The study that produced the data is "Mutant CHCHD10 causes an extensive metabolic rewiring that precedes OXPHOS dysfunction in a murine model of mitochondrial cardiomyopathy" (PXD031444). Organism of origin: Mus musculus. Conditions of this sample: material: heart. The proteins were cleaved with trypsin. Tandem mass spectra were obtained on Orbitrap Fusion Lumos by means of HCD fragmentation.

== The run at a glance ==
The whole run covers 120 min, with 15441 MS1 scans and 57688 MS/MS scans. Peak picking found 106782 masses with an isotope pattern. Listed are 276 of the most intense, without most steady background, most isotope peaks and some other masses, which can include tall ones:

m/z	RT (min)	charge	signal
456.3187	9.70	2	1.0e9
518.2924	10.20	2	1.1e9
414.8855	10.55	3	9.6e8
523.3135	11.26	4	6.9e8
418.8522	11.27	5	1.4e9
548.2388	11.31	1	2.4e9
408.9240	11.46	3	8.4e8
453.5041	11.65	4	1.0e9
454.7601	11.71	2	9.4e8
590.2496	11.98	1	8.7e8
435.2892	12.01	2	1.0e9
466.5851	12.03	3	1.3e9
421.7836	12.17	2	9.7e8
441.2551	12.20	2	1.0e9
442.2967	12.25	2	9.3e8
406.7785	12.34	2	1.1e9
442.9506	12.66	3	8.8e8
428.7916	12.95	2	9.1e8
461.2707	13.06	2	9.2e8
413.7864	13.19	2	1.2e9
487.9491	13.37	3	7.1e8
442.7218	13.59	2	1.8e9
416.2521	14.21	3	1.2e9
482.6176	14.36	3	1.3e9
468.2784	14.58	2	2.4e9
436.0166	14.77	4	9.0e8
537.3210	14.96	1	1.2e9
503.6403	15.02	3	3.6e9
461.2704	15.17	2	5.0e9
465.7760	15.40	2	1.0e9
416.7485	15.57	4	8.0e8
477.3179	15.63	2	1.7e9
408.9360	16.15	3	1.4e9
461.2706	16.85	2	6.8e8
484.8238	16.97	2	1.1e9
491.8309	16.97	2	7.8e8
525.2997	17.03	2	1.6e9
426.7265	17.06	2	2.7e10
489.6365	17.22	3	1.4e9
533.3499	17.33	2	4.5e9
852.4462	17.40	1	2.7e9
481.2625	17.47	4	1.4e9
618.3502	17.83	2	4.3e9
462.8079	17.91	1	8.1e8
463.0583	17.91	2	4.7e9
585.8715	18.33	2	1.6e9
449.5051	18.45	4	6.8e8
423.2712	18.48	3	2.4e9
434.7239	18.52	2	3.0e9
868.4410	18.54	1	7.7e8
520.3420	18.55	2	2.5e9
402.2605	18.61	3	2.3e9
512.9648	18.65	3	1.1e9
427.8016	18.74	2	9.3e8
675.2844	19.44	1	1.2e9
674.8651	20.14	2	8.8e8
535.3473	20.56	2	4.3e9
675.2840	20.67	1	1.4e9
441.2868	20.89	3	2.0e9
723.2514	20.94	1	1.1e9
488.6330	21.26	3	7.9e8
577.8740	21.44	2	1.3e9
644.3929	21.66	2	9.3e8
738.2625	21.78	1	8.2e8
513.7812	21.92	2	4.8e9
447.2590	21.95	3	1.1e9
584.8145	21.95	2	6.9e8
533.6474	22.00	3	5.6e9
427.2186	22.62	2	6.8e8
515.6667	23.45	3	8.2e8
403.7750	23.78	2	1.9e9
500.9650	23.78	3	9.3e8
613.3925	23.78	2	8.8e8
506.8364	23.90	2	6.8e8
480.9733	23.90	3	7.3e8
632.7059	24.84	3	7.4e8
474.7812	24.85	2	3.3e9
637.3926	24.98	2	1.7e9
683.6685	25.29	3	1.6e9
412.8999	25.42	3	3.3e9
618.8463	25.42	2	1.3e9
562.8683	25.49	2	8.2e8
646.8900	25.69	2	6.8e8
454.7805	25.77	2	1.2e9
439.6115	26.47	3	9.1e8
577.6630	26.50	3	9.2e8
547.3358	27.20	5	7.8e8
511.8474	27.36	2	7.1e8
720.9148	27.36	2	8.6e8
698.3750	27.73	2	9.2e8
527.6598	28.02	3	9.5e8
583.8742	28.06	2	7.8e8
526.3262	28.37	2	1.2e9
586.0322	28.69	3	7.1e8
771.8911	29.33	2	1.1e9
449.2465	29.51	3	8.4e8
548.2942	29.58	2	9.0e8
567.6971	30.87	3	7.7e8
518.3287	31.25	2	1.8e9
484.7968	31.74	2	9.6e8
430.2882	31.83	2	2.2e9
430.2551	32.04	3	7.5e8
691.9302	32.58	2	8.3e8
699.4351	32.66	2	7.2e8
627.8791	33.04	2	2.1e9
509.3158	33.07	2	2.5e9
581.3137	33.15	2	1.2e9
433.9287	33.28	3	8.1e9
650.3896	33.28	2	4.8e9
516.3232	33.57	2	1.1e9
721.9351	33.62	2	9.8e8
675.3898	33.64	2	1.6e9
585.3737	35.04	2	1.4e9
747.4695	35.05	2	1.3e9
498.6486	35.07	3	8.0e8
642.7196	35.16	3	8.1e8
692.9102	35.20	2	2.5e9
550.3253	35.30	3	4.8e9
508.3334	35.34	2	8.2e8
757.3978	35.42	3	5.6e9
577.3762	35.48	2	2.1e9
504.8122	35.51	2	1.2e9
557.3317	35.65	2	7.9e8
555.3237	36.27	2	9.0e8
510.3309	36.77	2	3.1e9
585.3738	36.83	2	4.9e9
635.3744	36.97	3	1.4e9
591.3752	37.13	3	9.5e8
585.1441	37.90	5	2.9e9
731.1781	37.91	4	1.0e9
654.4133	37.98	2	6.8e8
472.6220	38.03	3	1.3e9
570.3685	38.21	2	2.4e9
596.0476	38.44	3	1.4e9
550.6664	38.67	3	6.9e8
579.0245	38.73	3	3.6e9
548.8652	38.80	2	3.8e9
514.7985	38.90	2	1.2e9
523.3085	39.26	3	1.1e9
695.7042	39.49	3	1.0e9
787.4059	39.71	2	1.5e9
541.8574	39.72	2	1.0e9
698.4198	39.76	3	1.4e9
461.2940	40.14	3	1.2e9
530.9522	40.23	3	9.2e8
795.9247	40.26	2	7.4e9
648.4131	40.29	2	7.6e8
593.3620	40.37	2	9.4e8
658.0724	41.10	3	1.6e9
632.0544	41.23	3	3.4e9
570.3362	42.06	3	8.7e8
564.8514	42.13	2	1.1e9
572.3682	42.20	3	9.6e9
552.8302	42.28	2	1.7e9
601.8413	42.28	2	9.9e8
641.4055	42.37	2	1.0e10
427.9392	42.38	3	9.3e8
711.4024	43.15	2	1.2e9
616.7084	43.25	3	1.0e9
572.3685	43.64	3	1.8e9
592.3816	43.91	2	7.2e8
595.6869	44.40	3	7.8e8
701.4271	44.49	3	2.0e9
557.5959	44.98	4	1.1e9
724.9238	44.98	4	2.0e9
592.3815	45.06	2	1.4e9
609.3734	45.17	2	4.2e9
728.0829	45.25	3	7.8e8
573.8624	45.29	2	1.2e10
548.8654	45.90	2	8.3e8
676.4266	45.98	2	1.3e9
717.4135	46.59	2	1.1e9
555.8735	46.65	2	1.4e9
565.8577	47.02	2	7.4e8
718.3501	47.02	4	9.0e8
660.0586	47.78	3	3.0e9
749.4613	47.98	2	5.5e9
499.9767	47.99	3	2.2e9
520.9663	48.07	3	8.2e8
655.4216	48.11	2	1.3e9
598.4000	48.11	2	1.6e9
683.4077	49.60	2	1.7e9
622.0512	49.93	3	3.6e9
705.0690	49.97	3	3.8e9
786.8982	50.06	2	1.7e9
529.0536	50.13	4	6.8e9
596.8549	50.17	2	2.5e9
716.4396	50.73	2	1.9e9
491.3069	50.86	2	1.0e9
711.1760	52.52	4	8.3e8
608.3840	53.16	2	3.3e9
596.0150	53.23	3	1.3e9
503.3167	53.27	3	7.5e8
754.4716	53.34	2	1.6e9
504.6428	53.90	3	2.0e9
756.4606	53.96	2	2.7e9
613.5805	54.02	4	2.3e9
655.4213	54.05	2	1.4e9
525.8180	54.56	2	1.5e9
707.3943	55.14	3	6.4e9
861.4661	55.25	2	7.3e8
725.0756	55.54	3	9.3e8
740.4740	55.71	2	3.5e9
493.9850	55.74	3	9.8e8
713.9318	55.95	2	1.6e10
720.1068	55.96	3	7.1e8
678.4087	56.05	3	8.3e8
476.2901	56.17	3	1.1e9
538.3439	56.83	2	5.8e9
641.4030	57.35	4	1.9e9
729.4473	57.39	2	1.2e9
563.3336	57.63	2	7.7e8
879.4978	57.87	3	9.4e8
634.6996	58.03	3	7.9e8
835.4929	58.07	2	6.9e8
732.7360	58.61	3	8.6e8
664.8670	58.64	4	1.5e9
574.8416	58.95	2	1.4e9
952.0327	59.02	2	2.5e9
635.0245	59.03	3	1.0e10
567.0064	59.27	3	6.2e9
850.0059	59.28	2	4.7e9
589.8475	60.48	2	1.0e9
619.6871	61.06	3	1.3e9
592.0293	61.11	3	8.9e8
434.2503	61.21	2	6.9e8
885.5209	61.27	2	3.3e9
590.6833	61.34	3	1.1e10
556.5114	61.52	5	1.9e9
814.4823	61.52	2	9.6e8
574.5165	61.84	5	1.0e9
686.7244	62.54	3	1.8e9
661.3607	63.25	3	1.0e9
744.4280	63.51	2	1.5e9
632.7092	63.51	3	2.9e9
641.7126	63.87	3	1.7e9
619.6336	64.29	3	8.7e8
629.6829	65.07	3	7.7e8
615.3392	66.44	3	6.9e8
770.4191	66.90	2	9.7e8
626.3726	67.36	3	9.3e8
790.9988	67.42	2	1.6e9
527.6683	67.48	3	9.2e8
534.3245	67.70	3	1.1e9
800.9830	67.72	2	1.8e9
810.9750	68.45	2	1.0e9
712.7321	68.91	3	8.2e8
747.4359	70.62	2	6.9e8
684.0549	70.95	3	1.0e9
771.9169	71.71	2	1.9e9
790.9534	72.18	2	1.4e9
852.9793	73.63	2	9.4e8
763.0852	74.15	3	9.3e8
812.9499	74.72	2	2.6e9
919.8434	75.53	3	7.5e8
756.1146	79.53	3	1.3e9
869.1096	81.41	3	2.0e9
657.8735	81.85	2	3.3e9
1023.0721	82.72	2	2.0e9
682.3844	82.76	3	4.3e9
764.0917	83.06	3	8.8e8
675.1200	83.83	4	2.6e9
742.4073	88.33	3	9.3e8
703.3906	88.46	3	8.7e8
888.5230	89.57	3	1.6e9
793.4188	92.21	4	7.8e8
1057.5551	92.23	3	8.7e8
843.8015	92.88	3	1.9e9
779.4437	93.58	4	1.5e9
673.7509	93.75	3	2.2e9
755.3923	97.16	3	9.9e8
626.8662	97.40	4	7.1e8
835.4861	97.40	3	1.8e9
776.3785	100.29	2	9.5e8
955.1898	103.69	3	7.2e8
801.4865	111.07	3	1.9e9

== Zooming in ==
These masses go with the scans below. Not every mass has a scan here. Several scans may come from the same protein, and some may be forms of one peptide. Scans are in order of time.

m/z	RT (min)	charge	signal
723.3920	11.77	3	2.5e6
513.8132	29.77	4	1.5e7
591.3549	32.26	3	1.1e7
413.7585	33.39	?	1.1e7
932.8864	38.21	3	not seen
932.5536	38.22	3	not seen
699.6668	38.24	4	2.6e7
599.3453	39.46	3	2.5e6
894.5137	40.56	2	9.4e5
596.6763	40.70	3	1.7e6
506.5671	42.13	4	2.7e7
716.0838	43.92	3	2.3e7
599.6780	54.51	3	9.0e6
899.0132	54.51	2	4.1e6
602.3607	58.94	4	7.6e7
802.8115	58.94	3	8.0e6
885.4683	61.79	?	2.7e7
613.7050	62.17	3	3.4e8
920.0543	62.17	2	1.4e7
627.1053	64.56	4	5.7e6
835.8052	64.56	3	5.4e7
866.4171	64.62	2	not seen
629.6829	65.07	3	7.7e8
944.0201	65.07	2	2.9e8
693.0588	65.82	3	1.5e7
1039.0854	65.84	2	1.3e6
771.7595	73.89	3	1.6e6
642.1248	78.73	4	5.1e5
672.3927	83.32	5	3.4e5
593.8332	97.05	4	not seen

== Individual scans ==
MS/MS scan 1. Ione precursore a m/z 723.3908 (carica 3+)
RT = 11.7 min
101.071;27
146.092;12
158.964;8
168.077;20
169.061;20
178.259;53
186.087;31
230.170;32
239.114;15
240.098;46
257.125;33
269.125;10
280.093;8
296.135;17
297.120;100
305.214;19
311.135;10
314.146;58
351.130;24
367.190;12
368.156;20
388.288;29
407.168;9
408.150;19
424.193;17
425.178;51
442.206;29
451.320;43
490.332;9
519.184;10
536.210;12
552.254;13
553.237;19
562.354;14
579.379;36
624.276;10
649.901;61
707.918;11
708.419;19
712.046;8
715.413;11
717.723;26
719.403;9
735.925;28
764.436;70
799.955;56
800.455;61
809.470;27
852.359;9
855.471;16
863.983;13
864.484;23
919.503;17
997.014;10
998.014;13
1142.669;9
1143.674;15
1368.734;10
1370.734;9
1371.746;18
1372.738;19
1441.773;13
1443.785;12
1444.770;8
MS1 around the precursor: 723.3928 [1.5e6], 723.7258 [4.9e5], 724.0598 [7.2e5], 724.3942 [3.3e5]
Best candidate: QGQQQAGGDGK(+304.21)TEQK(+304.21) (prob. 0.99)
Annotated peaks: {"a1": 101.071, "b2-18": 168.077, "b2-17": 169.061, "b2": 186.087, "int(QQ)": 257.125, "b3-18": 296.135, "b3-17": 297.120, "intact tag": 305.214, "b3": 314.146, "b4-18": 424.193, "b4-17": 425.178, "b4": 442.206, "y1": 451.320, "int(GK(+304.21))": 490.332, "b5-18": 552.254, "b5-17": 553.237, "y2-17": 562.354, "y2": 579.379, "b6-17": 624.276, "y6^2": 649.901, "y3": 708.419, "y8^2": 735.925, "y9^2": 764.436, "y10^2": 799.955, "y10^2+i": 800.455, "y4": 809.470, "b9-18": 852.359, "y11-17^2": 855.471, "y11^2": 863.983, "y11^2+i": 864.484, "y12-17^2": 919.503}

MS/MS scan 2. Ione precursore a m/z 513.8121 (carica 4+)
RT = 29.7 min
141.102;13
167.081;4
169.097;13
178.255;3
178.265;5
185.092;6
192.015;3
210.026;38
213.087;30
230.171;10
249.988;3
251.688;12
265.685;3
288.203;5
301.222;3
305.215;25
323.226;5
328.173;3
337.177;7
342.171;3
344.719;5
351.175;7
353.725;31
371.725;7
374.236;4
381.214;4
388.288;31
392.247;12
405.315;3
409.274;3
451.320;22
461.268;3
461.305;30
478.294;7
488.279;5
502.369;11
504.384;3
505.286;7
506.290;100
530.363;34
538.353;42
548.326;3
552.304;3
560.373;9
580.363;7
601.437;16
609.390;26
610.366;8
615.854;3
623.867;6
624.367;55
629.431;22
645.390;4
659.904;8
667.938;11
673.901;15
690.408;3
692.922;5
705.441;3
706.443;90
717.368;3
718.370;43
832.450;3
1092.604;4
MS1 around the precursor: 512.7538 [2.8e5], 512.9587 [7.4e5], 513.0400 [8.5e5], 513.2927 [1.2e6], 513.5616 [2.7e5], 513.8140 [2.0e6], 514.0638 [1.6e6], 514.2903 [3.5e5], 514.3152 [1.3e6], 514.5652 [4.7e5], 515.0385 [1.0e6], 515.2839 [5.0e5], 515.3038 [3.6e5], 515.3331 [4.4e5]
Best candidate: (+304.21)-SNPDPK(+304.21)VPASK(+304.21) (prob. 0.99)
Annotated peaks: {"int(PA-28)": 141.102, "int(PA)": 169.097, "int(PD-28)": 185.092, "int(PD)": 213.087, "intact tag": 305.215, "y4-18^2": 344.719, "y4^2": 353.725, "b1": 392.247, "y1": 451.320, "a2": 478.294, "b2-18": 488.279, "int(PK(+304.21)-28)": 502.369, "b2": 506.290, "int(PK(+304.21))": 530.363, "y2": 538.353, "y3": 609.390, "b6-17^2": 615.854, "b6^2": 624.367, "int(PK(+304.21)V)": 629.431, "int(DPK(+304.21))": 645.390, "y7^2": 667.938, "b7^2": 673.901, "y4": 706.443, "b4": 718.370}

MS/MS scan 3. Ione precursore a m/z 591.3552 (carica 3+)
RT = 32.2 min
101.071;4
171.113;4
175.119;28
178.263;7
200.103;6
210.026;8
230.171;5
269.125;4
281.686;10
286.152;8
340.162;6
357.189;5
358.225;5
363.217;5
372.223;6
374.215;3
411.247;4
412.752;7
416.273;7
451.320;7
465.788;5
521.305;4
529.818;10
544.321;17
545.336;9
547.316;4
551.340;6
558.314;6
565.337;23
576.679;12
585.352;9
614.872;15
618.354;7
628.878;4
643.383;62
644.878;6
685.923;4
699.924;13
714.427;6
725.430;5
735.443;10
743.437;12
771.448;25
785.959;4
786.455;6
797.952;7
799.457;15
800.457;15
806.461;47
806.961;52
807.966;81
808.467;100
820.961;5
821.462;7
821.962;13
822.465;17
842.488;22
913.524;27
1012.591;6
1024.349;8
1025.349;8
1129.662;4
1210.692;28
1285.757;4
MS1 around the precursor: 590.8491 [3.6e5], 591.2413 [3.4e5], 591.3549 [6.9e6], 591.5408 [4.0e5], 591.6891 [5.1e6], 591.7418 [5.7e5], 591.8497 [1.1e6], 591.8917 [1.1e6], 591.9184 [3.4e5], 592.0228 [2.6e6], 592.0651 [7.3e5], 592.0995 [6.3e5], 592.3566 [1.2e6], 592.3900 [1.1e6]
Best candidate: (+304.21)-TRPTVAAGAVGLAQR (prob. 0.99)
Annotated peaks: {"imm Q": 101.071, "int(VA)": 171.113, "y1": 175.119, "int(AQ)": 200.103, "b2^2": 281.686, "y2-17": 286.152, "y3-17": 357.189, "b4-17^2": 372.223, "y3": 374.215, "b6^2": 465.788, "b8-17^2": 521.305, "b8^2": 529.818, "y5": 544.321, "b2-17": 545.336, "b9^2": 565.337, "precursor-18^3": 585.352, "b10^2": 614.872, "b12^2": 699.924, "y7": 714.427, "b13^2": 735.443, "b4-17": 743.437, "y8": 771.448, "y9": 842.488, "y10": 913.524, "y11": 1012.591, "b9": 1129.662, "y13": 1210.692, "b11": 1285.757}

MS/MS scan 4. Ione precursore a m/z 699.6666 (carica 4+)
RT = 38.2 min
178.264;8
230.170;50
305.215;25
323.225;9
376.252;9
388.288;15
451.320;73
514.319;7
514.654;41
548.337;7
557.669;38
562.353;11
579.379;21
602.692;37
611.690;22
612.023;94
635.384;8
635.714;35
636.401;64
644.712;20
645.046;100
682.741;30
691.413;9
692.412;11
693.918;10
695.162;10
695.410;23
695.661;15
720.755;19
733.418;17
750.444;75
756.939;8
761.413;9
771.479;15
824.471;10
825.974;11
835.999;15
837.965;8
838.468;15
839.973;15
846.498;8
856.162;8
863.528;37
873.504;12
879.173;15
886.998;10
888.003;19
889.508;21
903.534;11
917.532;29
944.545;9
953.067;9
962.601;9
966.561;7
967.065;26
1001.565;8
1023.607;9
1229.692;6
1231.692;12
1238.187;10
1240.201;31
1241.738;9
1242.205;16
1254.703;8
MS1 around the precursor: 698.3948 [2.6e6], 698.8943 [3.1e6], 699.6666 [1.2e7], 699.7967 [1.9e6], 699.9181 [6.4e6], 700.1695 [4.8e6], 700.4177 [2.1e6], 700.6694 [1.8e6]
Best candidate: (+304.21)-AEK(+304.21)K(+304.21)GDEYVINGQK(+304.21) (prob. 0.99)
Annotated peaks: {"intact tag": 305.215, "b1": 376.252, "y1": 451.320, "b6^3": 514.654, "b7^3": 557.669, "y2-17": 562.353, "y2": 579.379, "b8^3": 612.023, "y3": 636.401, "b9^3": 645.046, "b10^3": 682.741, "precursor-18^4": 695.162, "precursor-17^4": 695.410, "precursor-17^4+i": 695.661, "b11^3": 720.755, "y4-17": 733.418, "y4": 750.444, "b6^2": 771.479, "b7^2": 835.999, "y5-17": 846.498, "y5": 863.528, "b8^2": 917.532, "y6": 962.601, "b9^2": 967.065, "b10^2": 1023.607, "y8": 1254.703}

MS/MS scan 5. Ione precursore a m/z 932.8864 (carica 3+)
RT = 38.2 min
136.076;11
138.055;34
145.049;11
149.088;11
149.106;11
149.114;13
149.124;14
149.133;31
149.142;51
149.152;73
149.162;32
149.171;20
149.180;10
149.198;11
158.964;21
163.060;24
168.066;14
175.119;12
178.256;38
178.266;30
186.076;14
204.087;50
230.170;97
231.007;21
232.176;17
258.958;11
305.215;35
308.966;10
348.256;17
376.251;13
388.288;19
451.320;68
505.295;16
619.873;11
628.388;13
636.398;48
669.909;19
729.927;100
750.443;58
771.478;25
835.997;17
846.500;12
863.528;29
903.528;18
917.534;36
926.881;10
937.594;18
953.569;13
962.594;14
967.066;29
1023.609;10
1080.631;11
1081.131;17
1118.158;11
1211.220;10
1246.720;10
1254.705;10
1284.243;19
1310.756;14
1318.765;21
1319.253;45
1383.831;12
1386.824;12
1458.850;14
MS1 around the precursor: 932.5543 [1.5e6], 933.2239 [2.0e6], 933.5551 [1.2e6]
Best candidate: (+304.21)-AEK(+304.21)K(+304.21)GDEYVINGQK(+304.21) as its M+1 isotope (prob. 0.99)
Annotated peaks: {"imm Y": 136.076, "intact tag": 305.215, "a1": 348.256, "b1": 376.251, "y1": 451.320, "b2": 505.295, "y3": 636.398, "y4": 750.443, "b6^2": 771.478, "b7^2": 835.997, "y5-17": 846.500, "y5": 863.528, "b8^2": 917.534, "precursor-17^3": 926.881, "b3": 937.594, "y6": 962.594, "b9^2": 967.066, "b10^2": 1023.609, "b11^2": 1080.631, "b11^2+i": 1081.131, "y8": 1254.705}

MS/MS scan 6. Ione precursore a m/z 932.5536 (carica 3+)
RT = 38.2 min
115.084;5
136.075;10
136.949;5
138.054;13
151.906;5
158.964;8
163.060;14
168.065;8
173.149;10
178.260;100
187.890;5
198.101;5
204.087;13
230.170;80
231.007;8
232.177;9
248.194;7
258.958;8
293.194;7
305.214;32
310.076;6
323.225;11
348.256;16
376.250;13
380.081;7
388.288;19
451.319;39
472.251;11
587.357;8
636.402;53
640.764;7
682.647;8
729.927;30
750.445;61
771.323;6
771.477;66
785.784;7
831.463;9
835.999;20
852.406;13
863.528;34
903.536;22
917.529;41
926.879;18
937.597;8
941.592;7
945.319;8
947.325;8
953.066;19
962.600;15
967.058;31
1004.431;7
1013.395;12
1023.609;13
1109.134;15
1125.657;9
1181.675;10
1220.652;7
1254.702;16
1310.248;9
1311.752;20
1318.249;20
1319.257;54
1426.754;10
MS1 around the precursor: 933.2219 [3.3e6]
Same neutral mass as scan 4, at another charge and at about the same time. Recurring here: scan 4's b9^2, b10^2, y1, y3, y4, y5, y6 and y8.
Best candidate: (+304.21)-AEK(+304.21)K(+304.21)GDEYVINGQK(+304.21) (prob. 0.99)
Annotated peaks: {"imm Y": 136.075, "intact tag": 305.214, "a1": 348.256, "b1": 376.250, "y1": 451.319, "y3": 636.402, "y4": 750.445, "b6^2": 771.477, "b7^2": 835.999, "y5": 863.528, "b8^2": 917.529, "precursor-17^3": 926.879, "b3": 937.597, "y6": 962.600, "b9^2": 967.058, "b10^2": 1023.609, "b12^2": 1109.134, "y7": 1125.657, "y8": 1254.702, "y10": 1426.754}

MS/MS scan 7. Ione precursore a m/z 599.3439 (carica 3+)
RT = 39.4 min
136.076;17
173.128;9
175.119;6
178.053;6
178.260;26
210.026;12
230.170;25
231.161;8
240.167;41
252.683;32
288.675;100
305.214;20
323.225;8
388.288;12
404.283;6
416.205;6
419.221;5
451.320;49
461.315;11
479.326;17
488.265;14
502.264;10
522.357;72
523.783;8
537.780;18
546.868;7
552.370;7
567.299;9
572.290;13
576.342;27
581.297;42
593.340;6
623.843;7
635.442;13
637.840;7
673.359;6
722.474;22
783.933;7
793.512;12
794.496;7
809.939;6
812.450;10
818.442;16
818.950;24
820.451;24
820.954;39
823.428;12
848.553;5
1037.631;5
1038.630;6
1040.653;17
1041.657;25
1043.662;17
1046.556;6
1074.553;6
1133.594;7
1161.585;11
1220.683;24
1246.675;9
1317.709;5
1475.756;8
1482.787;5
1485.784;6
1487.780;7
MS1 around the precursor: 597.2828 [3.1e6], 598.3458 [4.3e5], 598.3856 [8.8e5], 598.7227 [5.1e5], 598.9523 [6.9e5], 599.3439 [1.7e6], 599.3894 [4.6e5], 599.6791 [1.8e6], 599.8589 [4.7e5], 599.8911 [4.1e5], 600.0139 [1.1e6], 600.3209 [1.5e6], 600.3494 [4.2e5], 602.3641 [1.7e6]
Best candidate: (+304.21)-RN(+0.98)TYYASIAK(+304.21) (prob. 0.99)
Annotated peaks: {"imm Y": 136.076, "b1^2": 231.161, "b2^2": 288.675, "intact tag": 305.214, "y1": 451.320, "b1": 461.315, "b5^2": 502.264, "y2": 522.357, "b6^2": 537.780, "b7-18^2": 572.290, "b2": 576.342, "b7^2": 581.297, "precursor-18^3": 593.340, "y3": 635.442, "b8^2": 637.840, "b9^2": 673.359, "y4": 722.474, "y5": 793.512, "b4-17": 823.428, "a6": 1046.556, "b6": 1074.553, "a7": 1133.594, "b7": 1161.585, "y8": 1220.683, "y9-18": 1317.709}

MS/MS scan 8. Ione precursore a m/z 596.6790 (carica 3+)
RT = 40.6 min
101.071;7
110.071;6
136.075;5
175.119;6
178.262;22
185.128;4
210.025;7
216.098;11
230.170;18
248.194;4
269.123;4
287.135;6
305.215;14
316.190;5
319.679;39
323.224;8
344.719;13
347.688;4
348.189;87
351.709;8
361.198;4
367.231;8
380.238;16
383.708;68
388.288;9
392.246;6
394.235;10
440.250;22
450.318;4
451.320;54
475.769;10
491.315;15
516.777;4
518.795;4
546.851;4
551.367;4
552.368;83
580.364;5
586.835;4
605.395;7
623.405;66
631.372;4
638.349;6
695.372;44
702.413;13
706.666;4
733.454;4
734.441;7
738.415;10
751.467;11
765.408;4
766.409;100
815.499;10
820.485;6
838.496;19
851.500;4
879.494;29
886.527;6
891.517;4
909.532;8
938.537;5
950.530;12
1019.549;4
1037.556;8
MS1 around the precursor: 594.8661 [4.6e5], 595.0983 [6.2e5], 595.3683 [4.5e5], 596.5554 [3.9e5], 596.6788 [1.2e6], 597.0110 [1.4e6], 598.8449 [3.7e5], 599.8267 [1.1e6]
Best candidate: (+304.21)-SVM(+15.99)GALASQATK(+304.21) (prob. 0.99)
Annotated peaks: {"imm Q": 101.071, "int(AL)": 185.128, "int(SQ)": 216.098, "int(ASQ-18)": 269.123, "int(ASQ)": 287.135, "intact tag": 305.215, "y4-18^2": 367.231, "b1": 392.246, "y1": 451.320, "b2": 491.315, "y2": 552.368, "y3-18": 605.395, "y3": 623.405, "b4-64": 631.372, "b3": 638.349, "b4": 695.372, "b5-64": 702.413, "y4-18": 733.454, "y4-17": 734.441, "a5": 738.415, "y4": 751.467, "b5": 766.409, "b6-64": 815.499, "y5-18": 820.485, "y5": 838.496, "a6": 851.500, "b6": 879.494, "b7-64": 886.527, "y6-18": 891.517, "y6": 909.532, "b7": 950.530, "b8-18": 1019.549, "b8": 1037.556}

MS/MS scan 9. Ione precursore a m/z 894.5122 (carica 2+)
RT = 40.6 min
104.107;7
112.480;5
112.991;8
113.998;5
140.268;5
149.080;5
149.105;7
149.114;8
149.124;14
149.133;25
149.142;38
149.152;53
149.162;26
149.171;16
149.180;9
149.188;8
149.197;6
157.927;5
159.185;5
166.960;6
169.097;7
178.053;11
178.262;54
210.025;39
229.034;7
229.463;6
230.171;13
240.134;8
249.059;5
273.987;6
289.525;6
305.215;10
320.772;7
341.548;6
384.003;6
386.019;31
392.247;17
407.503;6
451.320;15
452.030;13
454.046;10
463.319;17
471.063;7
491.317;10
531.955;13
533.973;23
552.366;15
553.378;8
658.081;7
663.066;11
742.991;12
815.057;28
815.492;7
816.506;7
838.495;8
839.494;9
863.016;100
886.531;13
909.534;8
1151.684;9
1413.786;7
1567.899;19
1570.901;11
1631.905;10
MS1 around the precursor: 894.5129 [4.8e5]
The same neutral mass as scan 8, in a different charge state and at about the same time. The peaks in common include scan 8's b1, b2, y1, y2, y5 and y6.
Best candidate: (+304.21)-SVM(+15.99)GALASQATK(+304.21) (prob. 0.90)
Annotated peaks: {"intact tag": 305.215, "b1": 392.247, "y1": 451.320, "a2": 463.319, "b2": 491.317, "y2": 552.366, "b6-64": 815.492, "y5": 838.495, "b7-64": 886.531, "y6": 909.534}

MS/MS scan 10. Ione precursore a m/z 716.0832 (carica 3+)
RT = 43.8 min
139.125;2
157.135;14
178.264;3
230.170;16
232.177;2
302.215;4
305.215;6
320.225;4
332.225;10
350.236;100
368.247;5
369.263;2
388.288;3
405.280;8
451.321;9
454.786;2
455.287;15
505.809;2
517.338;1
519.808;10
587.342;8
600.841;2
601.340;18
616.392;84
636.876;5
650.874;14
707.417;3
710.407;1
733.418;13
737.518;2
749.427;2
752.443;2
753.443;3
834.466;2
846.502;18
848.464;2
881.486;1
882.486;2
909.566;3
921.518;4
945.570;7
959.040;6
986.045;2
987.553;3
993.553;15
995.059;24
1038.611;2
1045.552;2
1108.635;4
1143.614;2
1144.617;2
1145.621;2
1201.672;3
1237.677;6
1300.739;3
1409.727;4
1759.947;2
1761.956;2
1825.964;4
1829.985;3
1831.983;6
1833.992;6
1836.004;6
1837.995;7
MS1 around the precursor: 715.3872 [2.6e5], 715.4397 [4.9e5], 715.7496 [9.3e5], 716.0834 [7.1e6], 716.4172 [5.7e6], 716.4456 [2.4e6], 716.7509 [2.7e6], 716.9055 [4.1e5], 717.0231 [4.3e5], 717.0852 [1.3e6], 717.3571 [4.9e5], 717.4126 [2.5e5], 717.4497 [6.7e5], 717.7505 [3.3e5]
Best candidate: (+304.21)-K(+304.21)GDEYVIN(-17.03)GQK(+304.21) (prob. 0.45) / (+304.21)-K(+304.21)GDEYVINGQ(-17.03)K(+304.21) (prob. 0.25)
Localization is not certain.
Annotated peaks for the leading candidate: {"intact tag": 305.215, "b1^2": 369.263, "y1": 451.321, "b3^2": 455.287, "b4^2": 519.808, "b5^2": 601.340, "b6^2": 650.874, "b7^2": 707.417, "precursor-17^3": 710.407, "y4": 733.418, "b1": 737.518, "y5": 846.502, "b10^2": 848.464, "b3": 909.566, "y6": 945.570, "b4": 1038.611, "y7": 1108.635, "b5": 1201.672, "y8": 1237.677, "b6": 1300.739, "y10": 1409.727}

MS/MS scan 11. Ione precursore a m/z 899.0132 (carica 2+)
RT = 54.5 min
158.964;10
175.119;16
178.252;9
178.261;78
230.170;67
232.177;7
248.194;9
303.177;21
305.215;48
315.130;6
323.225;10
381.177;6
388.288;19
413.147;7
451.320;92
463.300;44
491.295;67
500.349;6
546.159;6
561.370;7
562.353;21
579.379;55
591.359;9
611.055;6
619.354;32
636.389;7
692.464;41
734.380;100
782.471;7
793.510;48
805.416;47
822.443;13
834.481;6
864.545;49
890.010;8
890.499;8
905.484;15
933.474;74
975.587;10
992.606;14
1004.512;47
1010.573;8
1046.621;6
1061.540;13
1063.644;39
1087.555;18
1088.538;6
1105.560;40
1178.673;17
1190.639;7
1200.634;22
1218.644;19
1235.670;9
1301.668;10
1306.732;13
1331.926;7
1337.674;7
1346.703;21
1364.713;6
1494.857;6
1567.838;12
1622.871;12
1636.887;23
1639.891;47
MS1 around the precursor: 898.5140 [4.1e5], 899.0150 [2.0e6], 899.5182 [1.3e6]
Best candidate: (+304.21)-WQDAQATLQK(+304.21) (prob. 0.99)
Annotated peaks: {"intact tag": 305.215, "int(QDA)": 315.130, "y1": 451.320, "a1": 463.300, "b1": 491.295, "y2-18": 561.370, "y2-17": 562.353, "y2": 579.379, "a2": 591.359, "b2": 619.354, "y3": 692.464, "b3": 734.380, "y4": 793.510, "b4": 805.416, "y5": 864.545, "precursor-18^2": 890.010, "precursor-17^2": 890.499, "a5": 905.484, "b5": 933.474, "y6-17": 975.587, "y6": 992.606, "b6": 1004.512, "y7-17": 1046.621, "y7": 1063.644, "b7-18": 1087.555, "b7-17": 1088.538, "b7": 1105.560, "y8": 1178.673, "b8-18": 1200.634, "b8": 1218.644, "y9": 1306.732, "b9": 1346.703}

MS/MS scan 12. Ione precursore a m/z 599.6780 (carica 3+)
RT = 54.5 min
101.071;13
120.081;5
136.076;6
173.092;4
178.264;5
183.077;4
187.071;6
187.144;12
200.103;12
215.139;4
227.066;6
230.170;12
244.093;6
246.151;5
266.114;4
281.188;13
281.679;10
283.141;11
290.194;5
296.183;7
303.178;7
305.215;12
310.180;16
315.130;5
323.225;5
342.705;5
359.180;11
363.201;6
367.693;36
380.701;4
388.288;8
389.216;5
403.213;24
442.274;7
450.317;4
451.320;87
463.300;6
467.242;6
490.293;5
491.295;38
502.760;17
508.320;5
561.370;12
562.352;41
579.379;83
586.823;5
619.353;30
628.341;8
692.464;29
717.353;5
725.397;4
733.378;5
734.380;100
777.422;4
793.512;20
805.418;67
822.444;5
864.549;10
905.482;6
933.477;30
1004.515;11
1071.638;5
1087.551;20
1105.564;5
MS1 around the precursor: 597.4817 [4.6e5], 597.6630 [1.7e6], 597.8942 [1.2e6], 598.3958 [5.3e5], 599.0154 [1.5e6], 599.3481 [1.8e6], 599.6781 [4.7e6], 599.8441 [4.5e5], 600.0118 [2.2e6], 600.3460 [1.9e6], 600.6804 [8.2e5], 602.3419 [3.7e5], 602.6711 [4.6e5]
The same neutral mass as scan 11, at another charge and at about the same time. Recurring here: scan 11's b5, b6, b7, y1, y2, y3, y4 and y5.
Best candidate: (+304.21)-WQDAQATLQK(+304.21) (prob. 0.99)
Annotated peaks: {"imm Q": 101.071, "int(AT)": 173.092, "int(DA)": 187.071, "int(TL-28)": 187.144, "int(AQ)": 200.103, "int(TL)": 215.139, "int(QD)": 244.093, "y2-17^2": 281.679, "y2^2": 290.194, "intact tag": 305.215, "int(QDA)": 315.130, "y1": 451.320, "a1": 463.300, "b1": 491.295, "y2-18": 561.370, "y2-17": 562.352, "y2": 579.379, "b2": 619.353, "y3": 692.464, "b3-17": 717.353, "b3": 734.380, "a4": 777.422, "y4": 793.512, "b4": 805.418, "y5": 864.549, "a5": 905.482, "b5": 933.477, "b6": 1004.515, "b7-18": 1087.551, "b7": 1105.564}

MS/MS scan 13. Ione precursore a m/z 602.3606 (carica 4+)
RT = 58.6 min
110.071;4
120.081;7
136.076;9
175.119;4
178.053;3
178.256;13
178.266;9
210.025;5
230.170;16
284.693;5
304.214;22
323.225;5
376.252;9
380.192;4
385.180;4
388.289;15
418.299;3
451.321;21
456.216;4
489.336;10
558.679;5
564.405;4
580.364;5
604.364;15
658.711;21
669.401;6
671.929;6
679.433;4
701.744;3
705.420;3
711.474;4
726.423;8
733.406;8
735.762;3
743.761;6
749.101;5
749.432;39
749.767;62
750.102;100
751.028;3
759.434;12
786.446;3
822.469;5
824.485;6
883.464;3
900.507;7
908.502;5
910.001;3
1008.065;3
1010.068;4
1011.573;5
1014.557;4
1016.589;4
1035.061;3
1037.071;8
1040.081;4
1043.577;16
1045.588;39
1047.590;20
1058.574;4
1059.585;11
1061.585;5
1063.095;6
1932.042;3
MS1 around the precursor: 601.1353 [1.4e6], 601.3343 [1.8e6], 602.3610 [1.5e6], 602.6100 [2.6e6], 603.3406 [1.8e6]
Best candidate: (+304.21)-ALDEATK(+304.21)YALDRK(+304.21) (prob. 0.99)
Annotated peaks: {"imm Y": 136.076, "y2^2": 304.214, "b1": 376.252, "y1": 451.321, "b2": 489.336, "y9^3": 558.679, "b3": 604.364, "b7^2": 669.401, "y3-17": 705.420, "b4": 733.406, "b9^2": 786.446, "b11^2": 900.507}

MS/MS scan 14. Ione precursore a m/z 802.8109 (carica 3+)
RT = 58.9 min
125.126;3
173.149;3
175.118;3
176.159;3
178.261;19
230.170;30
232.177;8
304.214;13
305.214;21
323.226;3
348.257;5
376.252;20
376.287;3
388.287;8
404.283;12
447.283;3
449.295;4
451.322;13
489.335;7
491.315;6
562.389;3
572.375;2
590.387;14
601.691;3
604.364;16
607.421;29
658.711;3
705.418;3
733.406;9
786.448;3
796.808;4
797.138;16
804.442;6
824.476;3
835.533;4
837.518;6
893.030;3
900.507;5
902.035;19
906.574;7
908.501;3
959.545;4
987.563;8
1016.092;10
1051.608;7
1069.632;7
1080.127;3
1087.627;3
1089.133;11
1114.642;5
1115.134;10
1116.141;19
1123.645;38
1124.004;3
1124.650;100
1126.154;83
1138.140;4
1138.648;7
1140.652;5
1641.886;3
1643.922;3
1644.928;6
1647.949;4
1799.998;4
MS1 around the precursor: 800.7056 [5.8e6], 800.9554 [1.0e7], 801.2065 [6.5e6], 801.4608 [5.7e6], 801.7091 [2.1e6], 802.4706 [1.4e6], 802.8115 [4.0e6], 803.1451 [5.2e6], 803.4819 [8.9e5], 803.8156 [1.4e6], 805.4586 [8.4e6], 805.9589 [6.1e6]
The same neutral mass as scan 13, at another charge and at about the same time. Shared peaks include that scan's b1, b2, b3, b4, b9^2, b11^2, y1 and y2^2.
Best candidate: (+304.21)-ALDEATK(+304.21)YALDRK(+304.21) (prob. 0.99)
Annotated peaks: {"y2^2": 304.214, "intact tag": 305.214, "a1": 348.257, "b1": 376.252, "y1": 451.322, "b2": 489.335, "y10^3": 601.691, "b3": 604.364, "y2": 607.421, "y3-17": 705.418, "b4": 733.406, "b9^2": 786.448, "precursor-18^3": 796.808, "precursor-17^3": 797.138, "b5": 804.442, "y4": 835.533, "y9^2": 837.518, "y10-18^2": 893.030, "b11^2": 900.507, "y10^2": 902.035, "y5": 906.574, "y11^2": 959.545, "y12^2": 1016.092, "y6": 1069.632, "b11": 1799.998}

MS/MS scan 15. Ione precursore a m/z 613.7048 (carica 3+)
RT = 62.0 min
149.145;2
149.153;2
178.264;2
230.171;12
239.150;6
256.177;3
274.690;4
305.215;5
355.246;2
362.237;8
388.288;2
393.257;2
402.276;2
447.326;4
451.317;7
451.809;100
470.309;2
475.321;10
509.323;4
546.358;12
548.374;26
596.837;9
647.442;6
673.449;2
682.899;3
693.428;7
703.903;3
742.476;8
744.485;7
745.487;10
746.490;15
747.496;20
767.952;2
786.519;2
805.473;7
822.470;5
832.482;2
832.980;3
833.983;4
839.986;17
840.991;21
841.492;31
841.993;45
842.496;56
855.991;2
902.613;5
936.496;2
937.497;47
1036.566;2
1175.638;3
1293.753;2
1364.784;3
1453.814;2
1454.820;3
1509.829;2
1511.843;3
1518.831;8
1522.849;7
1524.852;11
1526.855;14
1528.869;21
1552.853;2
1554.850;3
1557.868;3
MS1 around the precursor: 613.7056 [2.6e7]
Best candidate: (+304.21)-GIAFEDVRVPK(+304.21) (prob. 0.99)
Annotated peaks: {"int(VR)": 256.177, "y2^2": 274.690, "intact tag": 305.215, "int(VRV)": 355.246, "b1": 362.237, "y4^2": 402.276, "a2": 447.326, "y1": 451.317, "y5^2": 451.809, "b2": 475.321, "y6^2": 509.323, "b3": 546.358, "y2": 548.374, "b8^2": 596.837, "y3": 647.442, "y9^2": 682.899, "b4": 693.428, "y4-17": 786.519, "b5": 822.470, "y5": 902.613, "b6": 937.497, "b7": 1036.566, "b8-17": 1175.638, "y8": 1293.753, "y9": 1364.784}

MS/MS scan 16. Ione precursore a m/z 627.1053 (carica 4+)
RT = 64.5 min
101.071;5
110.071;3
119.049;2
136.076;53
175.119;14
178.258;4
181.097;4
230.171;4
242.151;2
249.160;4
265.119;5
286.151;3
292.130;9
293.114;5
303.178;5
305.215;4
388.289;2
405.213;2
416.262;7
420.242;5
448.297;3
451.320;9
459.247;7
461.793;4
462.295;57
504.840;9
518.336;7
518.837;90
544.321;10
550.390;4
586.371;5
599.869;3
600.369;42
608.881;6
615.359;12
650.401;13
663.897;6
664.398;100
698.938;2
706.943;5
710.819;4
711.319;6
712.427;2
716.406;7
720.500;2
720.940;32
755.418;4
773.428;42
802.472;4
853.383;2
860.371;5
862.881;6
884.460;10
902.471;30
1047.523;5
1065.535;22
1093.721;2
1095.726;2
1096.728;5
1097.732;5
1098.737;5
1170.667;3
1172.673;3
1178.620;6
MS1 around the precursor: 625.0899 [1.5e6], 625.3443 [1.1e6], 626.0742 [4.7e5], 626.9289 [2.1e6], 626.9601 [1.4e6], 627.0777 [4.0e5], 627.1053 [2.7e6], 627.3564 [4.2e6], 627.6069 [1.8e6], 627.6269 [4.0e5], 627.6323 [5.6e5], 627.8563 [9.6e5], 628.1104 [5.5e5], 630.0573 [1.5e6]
Best candidate: (+304.21)-DAK(+304.21)IYQIYEGTAQIQR (prob. 0.99)
Annotated peaks: {"imm Q": 101.071, "imm Y": 136.076, "y1": 175.119, "int(QI)": 242.151, "int(YE-28)": 265.119, "y2-17": 286.151, "int(YQ)": 292.130, "int(YE)": 293.114, "y2": 303.178, "intact tag": 305.215, "int(IYQ)": 405.213, "y3": 416.262, "b1": 420.242, "b3^2": 462.295, "b4^2": 518.837, "y4": 544.321, "b5^2": 600.369, "y5": 615.359, "b6^2": 664.398, "b7-17^2": 712.427, "y6": 716.406, "b7^2": 720.940, "y7-18": 755.418, "y7": 773.428, "b8^2": 802.472, "y8-18": 884.460, "y8": 902.471, "y9-18": 1047.523, "y9": 1065.535, "y10": 1178.620}

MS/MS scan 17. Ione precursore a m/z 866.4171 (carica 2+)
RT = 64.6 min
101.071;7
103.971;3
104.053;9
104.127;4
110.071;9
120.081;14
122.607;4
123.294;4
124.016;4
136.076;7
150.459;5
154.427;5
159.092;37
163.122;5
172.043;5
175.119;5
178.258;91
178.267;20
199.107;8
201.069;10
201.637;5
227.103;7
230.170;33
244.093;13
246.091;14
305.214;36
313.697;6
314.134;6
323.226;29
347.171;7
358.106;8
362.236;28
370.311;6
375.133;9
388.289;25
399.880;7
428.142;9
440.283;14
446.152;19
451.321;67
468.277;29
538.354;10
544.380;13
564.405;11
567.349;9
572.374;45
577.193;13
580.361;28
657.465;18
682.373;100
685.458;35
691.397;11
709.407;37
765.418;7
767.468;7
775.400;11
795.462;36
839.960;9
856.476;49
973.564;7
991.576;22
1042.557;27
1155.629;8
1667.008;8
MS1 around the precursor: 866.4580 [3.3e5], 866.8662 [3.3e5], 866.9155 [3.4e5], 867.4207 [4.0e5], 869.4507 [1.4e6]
Best candidate: MNESDIWFEEK(+304.21) (prob. 0.99)
Annotated peaks: {"imm M": 104.053, "imm F": 120.081, "imm W": 159.092, "b2": 246.091, "intact tag": 305.214, "b3-17": 358.106, "b3": 375.133, "int(NESD)": 446.152, "y1": 451.321, "b5": 577.193, "y2": 580.361, "y3-18": 691.397, "y3": 709.407, "y4": 856.476, "y5": 1042.557, "y6": 1155.629}

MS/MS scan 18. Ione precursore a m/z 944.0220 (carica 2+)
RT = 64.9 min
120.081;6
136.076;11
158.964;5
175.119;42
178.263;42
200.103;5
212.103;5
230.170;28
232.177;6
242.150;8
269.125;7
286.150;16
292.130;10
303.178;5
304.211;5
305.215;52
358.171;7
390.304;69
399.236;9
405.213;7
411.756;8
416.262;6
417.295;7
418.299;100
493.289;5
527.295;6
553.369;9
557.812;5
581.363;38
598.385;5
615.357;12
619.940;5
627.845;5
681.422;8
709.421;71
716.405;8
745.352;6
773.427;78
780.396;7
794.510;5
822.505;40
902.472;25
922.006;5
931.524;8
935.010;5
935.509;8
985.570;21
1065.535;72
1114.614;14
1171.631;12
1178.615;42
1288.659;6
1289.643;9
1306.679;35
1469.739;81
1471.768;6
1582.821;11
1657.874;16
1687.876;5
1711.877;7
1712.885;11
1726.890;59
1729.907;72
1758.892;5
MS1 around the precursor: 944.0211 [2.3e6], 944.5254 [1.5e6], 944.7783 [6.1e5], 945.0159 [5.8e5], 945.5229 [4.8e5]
Compared with scan 16, the neutral mass is about 618.36 Da lighter. Shared peaks include scan 16's y2, y3, y5, y6, y7, y8, y9 and y10.
Best candidate: (+304.21)-IYQIYEGTAQIQR (prob. 0.99)
Annotated peaks: {"imm Y": 136.076, "y1": 175.119, "int(AQ)": 200.103, "int(QI)": 242.150, "y2-17": 286.150, "int(YQ)": 292.130, "y2": 303.178, "intact tag": 305.215, "int(GTAQ)": 358.171, "a1": 390.304, "y3-17": 399.236, "int(YQI)": 405.213, "y3": 416.262, "b1": 418.299, "y4-17": 527.295, "a2": 553.369, "b2": 581.363, "y5": 615.357, "a3": 681.422, "b3": 709.421, "y6": 716.405, "y7": 773.427, "a4": 794.510, "b4": 822.505, "y8": 902.472, "precursor-18^2": 935.010, "precursor-17^2": 935.509, "b5": 985.570, "y9": 1065.535, "b6": 1114.614, "b7": 1171.631, "y10": 1178.615, "y11-18": 1288.659, "y11-17": 1289.643, "y11": 1306.679, "y12": 1469.739, "b10": 1471.768}

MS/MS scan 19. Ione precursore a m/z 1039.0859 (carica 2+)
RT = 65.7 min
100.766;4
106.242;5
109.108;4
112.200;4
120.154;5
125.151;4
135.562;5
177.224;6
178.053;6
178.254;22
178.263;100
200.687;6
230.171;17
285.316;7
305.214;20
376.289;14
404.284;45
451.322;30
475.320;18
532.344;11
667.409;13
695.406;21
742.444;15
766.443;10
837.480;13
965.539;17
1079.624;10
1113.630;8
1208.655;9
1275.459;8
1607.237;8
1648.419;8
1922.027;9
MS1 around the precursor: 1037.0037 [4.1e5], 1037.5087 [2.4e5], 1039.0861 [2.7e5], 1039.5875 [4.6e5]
Best candidate: (+304.21)-VAGYAAQLEQYQK(+304.21) (prob. 0.99)
Annotated peaks: {"intact tag": 305.214, "a1": 376.289, "b1": 404.284, "y1": 451.322, "b2": 475.320, "b3": 532.344, "a4": 667.409, "b4": 695.406, "y3": 742.444, "b5": 766.443, "b6": 837.480, "b7": 965.539}

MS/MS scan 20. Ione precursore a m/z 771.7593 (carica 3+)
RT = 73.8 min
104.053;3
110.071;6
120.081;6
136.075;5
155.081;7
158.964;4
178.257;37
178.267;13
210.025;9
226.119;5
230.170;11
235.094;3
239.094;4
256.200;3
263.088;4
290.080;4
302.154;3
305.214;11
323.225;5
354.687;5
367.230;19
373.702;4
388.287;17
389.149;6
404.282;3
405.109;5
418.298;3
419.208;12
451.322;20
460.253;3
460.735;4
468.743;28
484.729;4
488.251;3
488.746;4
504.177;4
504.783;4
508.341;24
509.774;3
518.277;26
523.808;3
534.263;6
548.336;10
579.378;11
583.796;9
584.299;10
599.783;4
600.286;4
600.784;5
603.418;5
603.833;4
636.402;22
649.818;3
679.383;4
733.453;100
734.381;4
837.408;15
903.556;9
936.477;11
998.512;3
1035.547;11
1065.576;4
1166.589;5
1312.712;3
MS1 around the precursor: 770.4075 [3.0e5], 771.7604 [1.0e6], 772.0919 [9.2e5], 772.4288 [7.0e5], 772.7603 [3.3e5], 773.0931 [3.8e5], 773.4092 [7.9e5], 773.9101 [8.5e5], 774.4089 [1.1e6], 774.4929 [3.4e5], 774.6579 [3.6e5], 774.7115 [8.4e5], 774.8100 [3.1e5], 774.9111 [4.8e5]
Best candidate: K(+304.21)DC(+57.02)EVVMMIGLPGAGK(+304.21) (prob. 0.50) / (+304.21)-KDC(+57.02)EVVMMIGLPGAGK(+304.21) (prob. 0.45)
Localization is not certain.
Annotated peaks for the leading candidate: {"imm M": 104.053, "int(PG)": 155.081, "int(PGA)": 226.119, "int(MM-28)": 235.094, "int(MM)": 263.088, "int(C(+57.02)E)": 290.080, "int(MIG)": 302.154, "intact tag": 305.214, "b3^2": 354.687, "y5^2": 367.230, "int(C(+57.02)EV)": 389.149, "int(DC(+57.02)E)": 405.109, "b4^2": 419.208, "y1": 451.322, "b5^2": 468.743, "int(DC(+57.02)EV)": 504.177, "y2": 508.341, "b6^2": 518.277, "b2": 548.336, "y3": 579.378, "b7^2": 583.796, "b7^2+i": 584.299, "y4": 636.402, "y5": 733.453, "b4": 837.408, "y7": 903.556, "b5": 936.477, "b6": 1035.547, "b7": 1166.589}

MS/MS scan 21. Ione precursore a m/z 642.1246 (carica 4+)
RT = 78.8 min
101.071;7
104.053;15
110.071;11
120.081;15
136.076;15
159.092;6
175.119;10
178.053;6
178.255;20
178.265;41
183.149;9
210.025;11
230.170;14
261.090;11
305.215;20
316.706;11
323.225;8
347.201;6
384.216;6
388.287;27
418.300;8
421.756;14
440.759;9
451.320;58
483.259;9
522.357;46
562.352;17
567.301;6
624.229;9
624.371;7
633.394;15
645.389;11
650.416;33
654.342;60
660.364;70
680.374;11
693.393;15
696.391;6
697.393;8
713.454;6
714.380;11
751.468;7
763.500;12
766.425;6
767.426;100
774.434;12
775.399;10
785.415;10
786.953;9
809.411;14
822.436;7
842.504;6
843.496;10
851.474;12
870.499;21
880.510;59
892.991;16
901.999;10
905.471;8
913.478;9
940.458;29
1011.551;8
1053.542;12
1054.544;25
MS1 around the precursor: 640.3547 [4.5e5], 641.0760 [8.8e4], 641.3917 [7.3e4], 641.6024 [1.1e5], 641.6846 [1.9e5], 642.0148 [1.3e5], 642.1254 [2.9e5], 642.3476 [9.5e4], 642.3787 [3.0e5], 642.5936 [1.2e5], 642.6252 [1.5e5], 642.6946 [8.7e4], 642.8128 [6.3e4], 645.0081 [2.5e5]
Best candidate: (+304.21)-YADLLMEK(+304.21)ETLQAK(+304.21) (prob. 0.99)
Annotated peaks: {"imm Q": 101.071, "imm M": 104.053, "imm Y": 136.076, "int(ME)": 261.090, "intact tag": 305.215, "y1": 451.320, "y2": 522.357, "int(EK(+304.21))": 562.352, "y3-17": 633.394, "y3": 650.416, "b3": 654.342, "int(MEK(+304.21))": 693.393, "y7^2": 713.454, "y4": 763.500, "b4": 767.426, "b8^2": 786.953, "int(MEK(+304.21)E)": 822.436, "y9^2": 843.496, "b9^2": 851.474, "b5": 880.510, "b10-18^2": 892.991, "b10^2": 901.999, "b6": 1011.551}

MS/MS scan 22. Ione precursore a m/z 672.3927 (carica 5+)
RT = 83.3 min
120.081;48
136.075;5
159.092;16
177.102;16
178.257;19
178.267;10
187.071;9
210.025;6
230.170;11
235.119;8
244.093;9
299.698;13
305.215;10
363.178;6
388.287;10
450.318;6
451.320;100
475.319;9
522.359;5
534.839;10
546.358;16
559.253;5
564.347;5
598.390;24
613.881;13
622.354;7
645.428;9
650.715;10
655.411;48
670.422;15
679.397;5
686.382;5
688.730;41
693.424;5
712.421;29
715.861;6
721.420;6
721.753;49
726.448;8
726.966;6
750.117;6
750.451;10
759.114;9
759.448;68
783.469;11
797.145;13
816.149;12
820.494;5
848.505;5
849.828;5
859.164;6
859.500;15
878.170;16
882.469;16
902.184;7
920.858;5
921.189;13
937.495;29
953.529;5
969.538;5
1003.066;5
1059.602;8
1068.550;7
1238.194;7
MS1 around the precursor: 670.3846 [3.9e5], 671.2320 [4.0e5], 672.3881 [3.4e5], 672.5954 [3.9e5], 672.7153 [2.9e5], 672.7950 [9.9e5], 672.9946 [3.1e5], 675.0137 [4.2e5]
Against scan 15, this peptide measures about 1518.83 Da heavier. Recurring here: that scan's b2, b3, b4, b6 and y1.
Best candidate: (+304.21)-GIAFEDVRVPK(+304.21)ENVLIGEGAGFK(+304.21) (prob. 0.99)
Annotated peaks: {"imm F": 120.081, "int(GE)": 187.071, "int(EN)": 244.093, "y2^2": 299.698, "intact tag": 305.215, "y1": 451.320, "b2": 475.319, "b3": 546.358, "y2": 598.390, "b12^3": 650.715, "y3": 655.411, "b10-17^2": 686.382, "b13^3": 688.730, "b4": 693.424, "b14^3": 721.753, "y4": 726.448, "b15^3": 759.448, "y5": 783.469, "b16^3": 797.145, "b17^3": 816.149, "b18^3": 859.164, "b18^3+i": 859.500, "b19^3": 878.170, "b21^3": 920.858, "b21^3+i": 921.189, "b6": 937.495, "y7": 969.538}

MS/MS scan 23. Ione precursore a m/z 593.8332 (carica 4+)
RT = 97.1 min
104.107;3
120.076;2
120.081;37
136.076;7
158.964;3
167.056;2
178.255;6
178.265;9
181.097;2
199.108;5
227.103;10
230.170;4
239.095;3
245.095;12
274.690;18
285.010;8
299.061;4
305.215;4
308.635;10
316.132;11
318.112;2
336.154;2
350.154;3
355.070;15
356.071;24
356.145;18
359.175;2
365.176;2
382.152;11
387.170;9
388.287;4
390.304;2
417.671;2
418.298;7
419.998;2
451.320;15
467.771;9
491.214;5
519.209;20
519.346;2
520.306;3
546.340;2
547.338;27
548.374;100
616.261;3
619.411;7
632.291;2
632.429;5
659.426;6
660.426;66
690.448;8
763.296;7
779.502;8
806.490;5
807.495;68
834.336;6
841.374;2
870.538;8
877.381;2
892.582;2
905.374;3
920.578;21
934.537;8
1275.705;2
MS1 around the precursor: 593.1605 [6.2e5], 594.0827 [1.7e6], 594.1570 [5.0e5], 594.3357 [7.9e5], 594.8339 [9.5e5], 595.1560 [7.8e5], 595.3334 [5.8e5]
Best candidate: (+304.21)-LELFLPEEYPM(+15.99)AAPK(+304.21) (prob. 0.99)
Annotated peaks: {"imm F": 120.081, "imm Y": 136.076, "int(PE-28)": 199.108, "int(PE)": 227.103, "int(PM(+15.99))": 245.095, "y2^2": 274.690, "intact tag": 305.215, "int(PM(+15.99)A)": 316.132, "int(PEE)": 356.145, "int(PM(+15.99)AA)": 387.170, "a1": 390.304, "b1": 418.298, "y1": 451.320, "y6^2": 467.771, "int(PEEY)": 519.209, "a2": 519.346, "b2": 547.338, "y2": 548.374, "int(PEEYP)": 616.261, "y3": 619.411, "a3": 632.429, "b3": 660.426, "y4": 690.448, "int(PEEYPM(+15.99))": 763.296, "a4": 779.502, "b4": 807.495, "y6-64": 870.538, "a5": 892.582, "b5": 920.578, "y6": 934.537}

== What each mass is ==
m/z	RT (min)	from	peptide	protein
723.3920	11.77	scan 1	QGQQQAGGDGK(+304.21)TEQK(+304.21)	Hnrnpu
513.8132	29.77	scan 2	(+304.21)-SNPDPK(+304.21)VPASK(+304.21)	Acadm
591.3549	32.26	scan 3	(+304.21)-TRPTVAAGAVGLAQR	Acadm
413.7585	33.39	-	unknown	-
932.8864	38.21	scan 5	(+304.21)-AEK(+304.21)K(+304.21)GDEYVINGQK(+304.21) as its M+1 isotope	Acadm
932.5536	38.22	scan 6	(+304.21)-AEK(+304.21)K(+304.21)GDEYVINGQK(+304.21)	Acadm
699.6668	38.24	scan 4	(+304.21)-AEK(+304.21)K(+304.21)GDEYVINGQK(+304.21)	Acadm
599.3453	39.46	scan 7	(+304.21)-RN(+0.98)TYYASIAK(+304.21)	Acadm
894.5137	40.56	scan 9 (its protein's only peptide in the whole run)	(+304.21)-SVM(+15.99)GALASQATK(+304.21)	Psmd4 (rests on one peptide)
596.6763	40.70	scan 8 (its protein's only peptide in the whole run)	(+304.21)-SVM(+15.99)GALASQATK(+304.21)	Psmd4 (rests on one peptide)
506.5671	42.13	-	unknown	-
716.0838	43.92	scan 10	(+304.21)-K(+304.21)GDEYVIN(-17.03)GQK(+304.21) (only a guess)	Acadm, if the peptide is right
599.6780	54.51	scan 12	(+304.21)-WQDAQATLQK(+304.21)	Snx1
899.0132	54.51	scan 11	(+304.21)-WQDAQATLQK(+304.21)	Snx1
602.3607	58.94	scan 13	(+304.21)-ALDEATK(+304.21)YALDRK(+304.21)	Acadm
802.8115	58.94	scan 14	(+304.21)-ALDEATK(+304.21)YALDRK(+304.21)	Acadm
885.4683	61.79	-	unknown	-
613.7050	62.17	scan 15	(+304.21)-GIAFEDVRVPK(+304.21)	Acadm
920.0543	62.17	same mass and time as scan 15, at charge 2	(+304.21)-GIAFEDVRVPK(+304.21)	Acadm
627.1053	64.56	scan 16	(+304.21)-DAK(+304.21)IYQIYEGTAQIQR	Acadm
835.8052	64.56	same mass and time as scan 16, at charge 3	(+304.21)-DAK(+304.21)IYQIYEGTAQIQR	Acadm
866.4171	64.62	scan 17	MNESDIWFEEK(+304.21)	Snx1
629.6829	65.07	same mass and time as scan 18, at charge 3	(+304.21)-IYQIYEGTAQIQR	Acadm
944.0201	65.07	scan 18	(+304.21)-IYQIYEGTAQIQR	Acadm
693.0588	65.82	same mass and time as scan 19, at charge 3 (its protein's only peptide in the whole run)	(+304.21)-VAGYAAQLEQYQK(+304.21)	Napa (rests on one peptide)
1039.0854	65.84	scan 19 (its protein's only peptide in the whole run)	(+304.21)-VAGYAAQLEQYQK(+304.21)	Napa (rests on one peptide)
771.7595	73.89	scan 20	K(+304.21)DC(+57.02)EVVMMIGLPGAGK(+304.21) (site uncertain)	Hnrnpu
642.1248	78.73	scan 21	(+304.21)-YADLLMEK(+304.21)ETLQAK(+304.21)	Cdc5l
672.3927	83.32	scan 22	(+304.21)-GIAFEDVRVPK(+304.21)ENVLIGEGAGFK(+304.21)	Acadm
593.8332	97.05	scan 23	(+304.21)-LELFLPEEYPM(+15.99)AAPK(+304.21)	Ube2n

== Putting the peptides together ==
- Scans 1 and 20: 2 peptides of Heterogeneous nuclear ribonucleoprotein U (Hnrnpu, Q8VEK3). These scans cover residues 200-214 and 471-486 of its 800 residues.
- Scans 2, 3, 4, 5, 6, 7, 13, 14, 15, 16, 18 and 22: 9 peptides of Medium-chain specific acyl-CoA dehydrogenase, mitochondrial (Acadm, P45952). These scans cover residues 176-189, 207-217, 249-271, 280-307, 349-358 and 393-408 of its 421 residues. Scan 10 may belong here too.
- Scans 11, 12 and 17: 2 peptides of Sorting nexin-1 (Snx1, Q9WV80). These scans cover residues 302-312 and 420-429 of its 522 residues.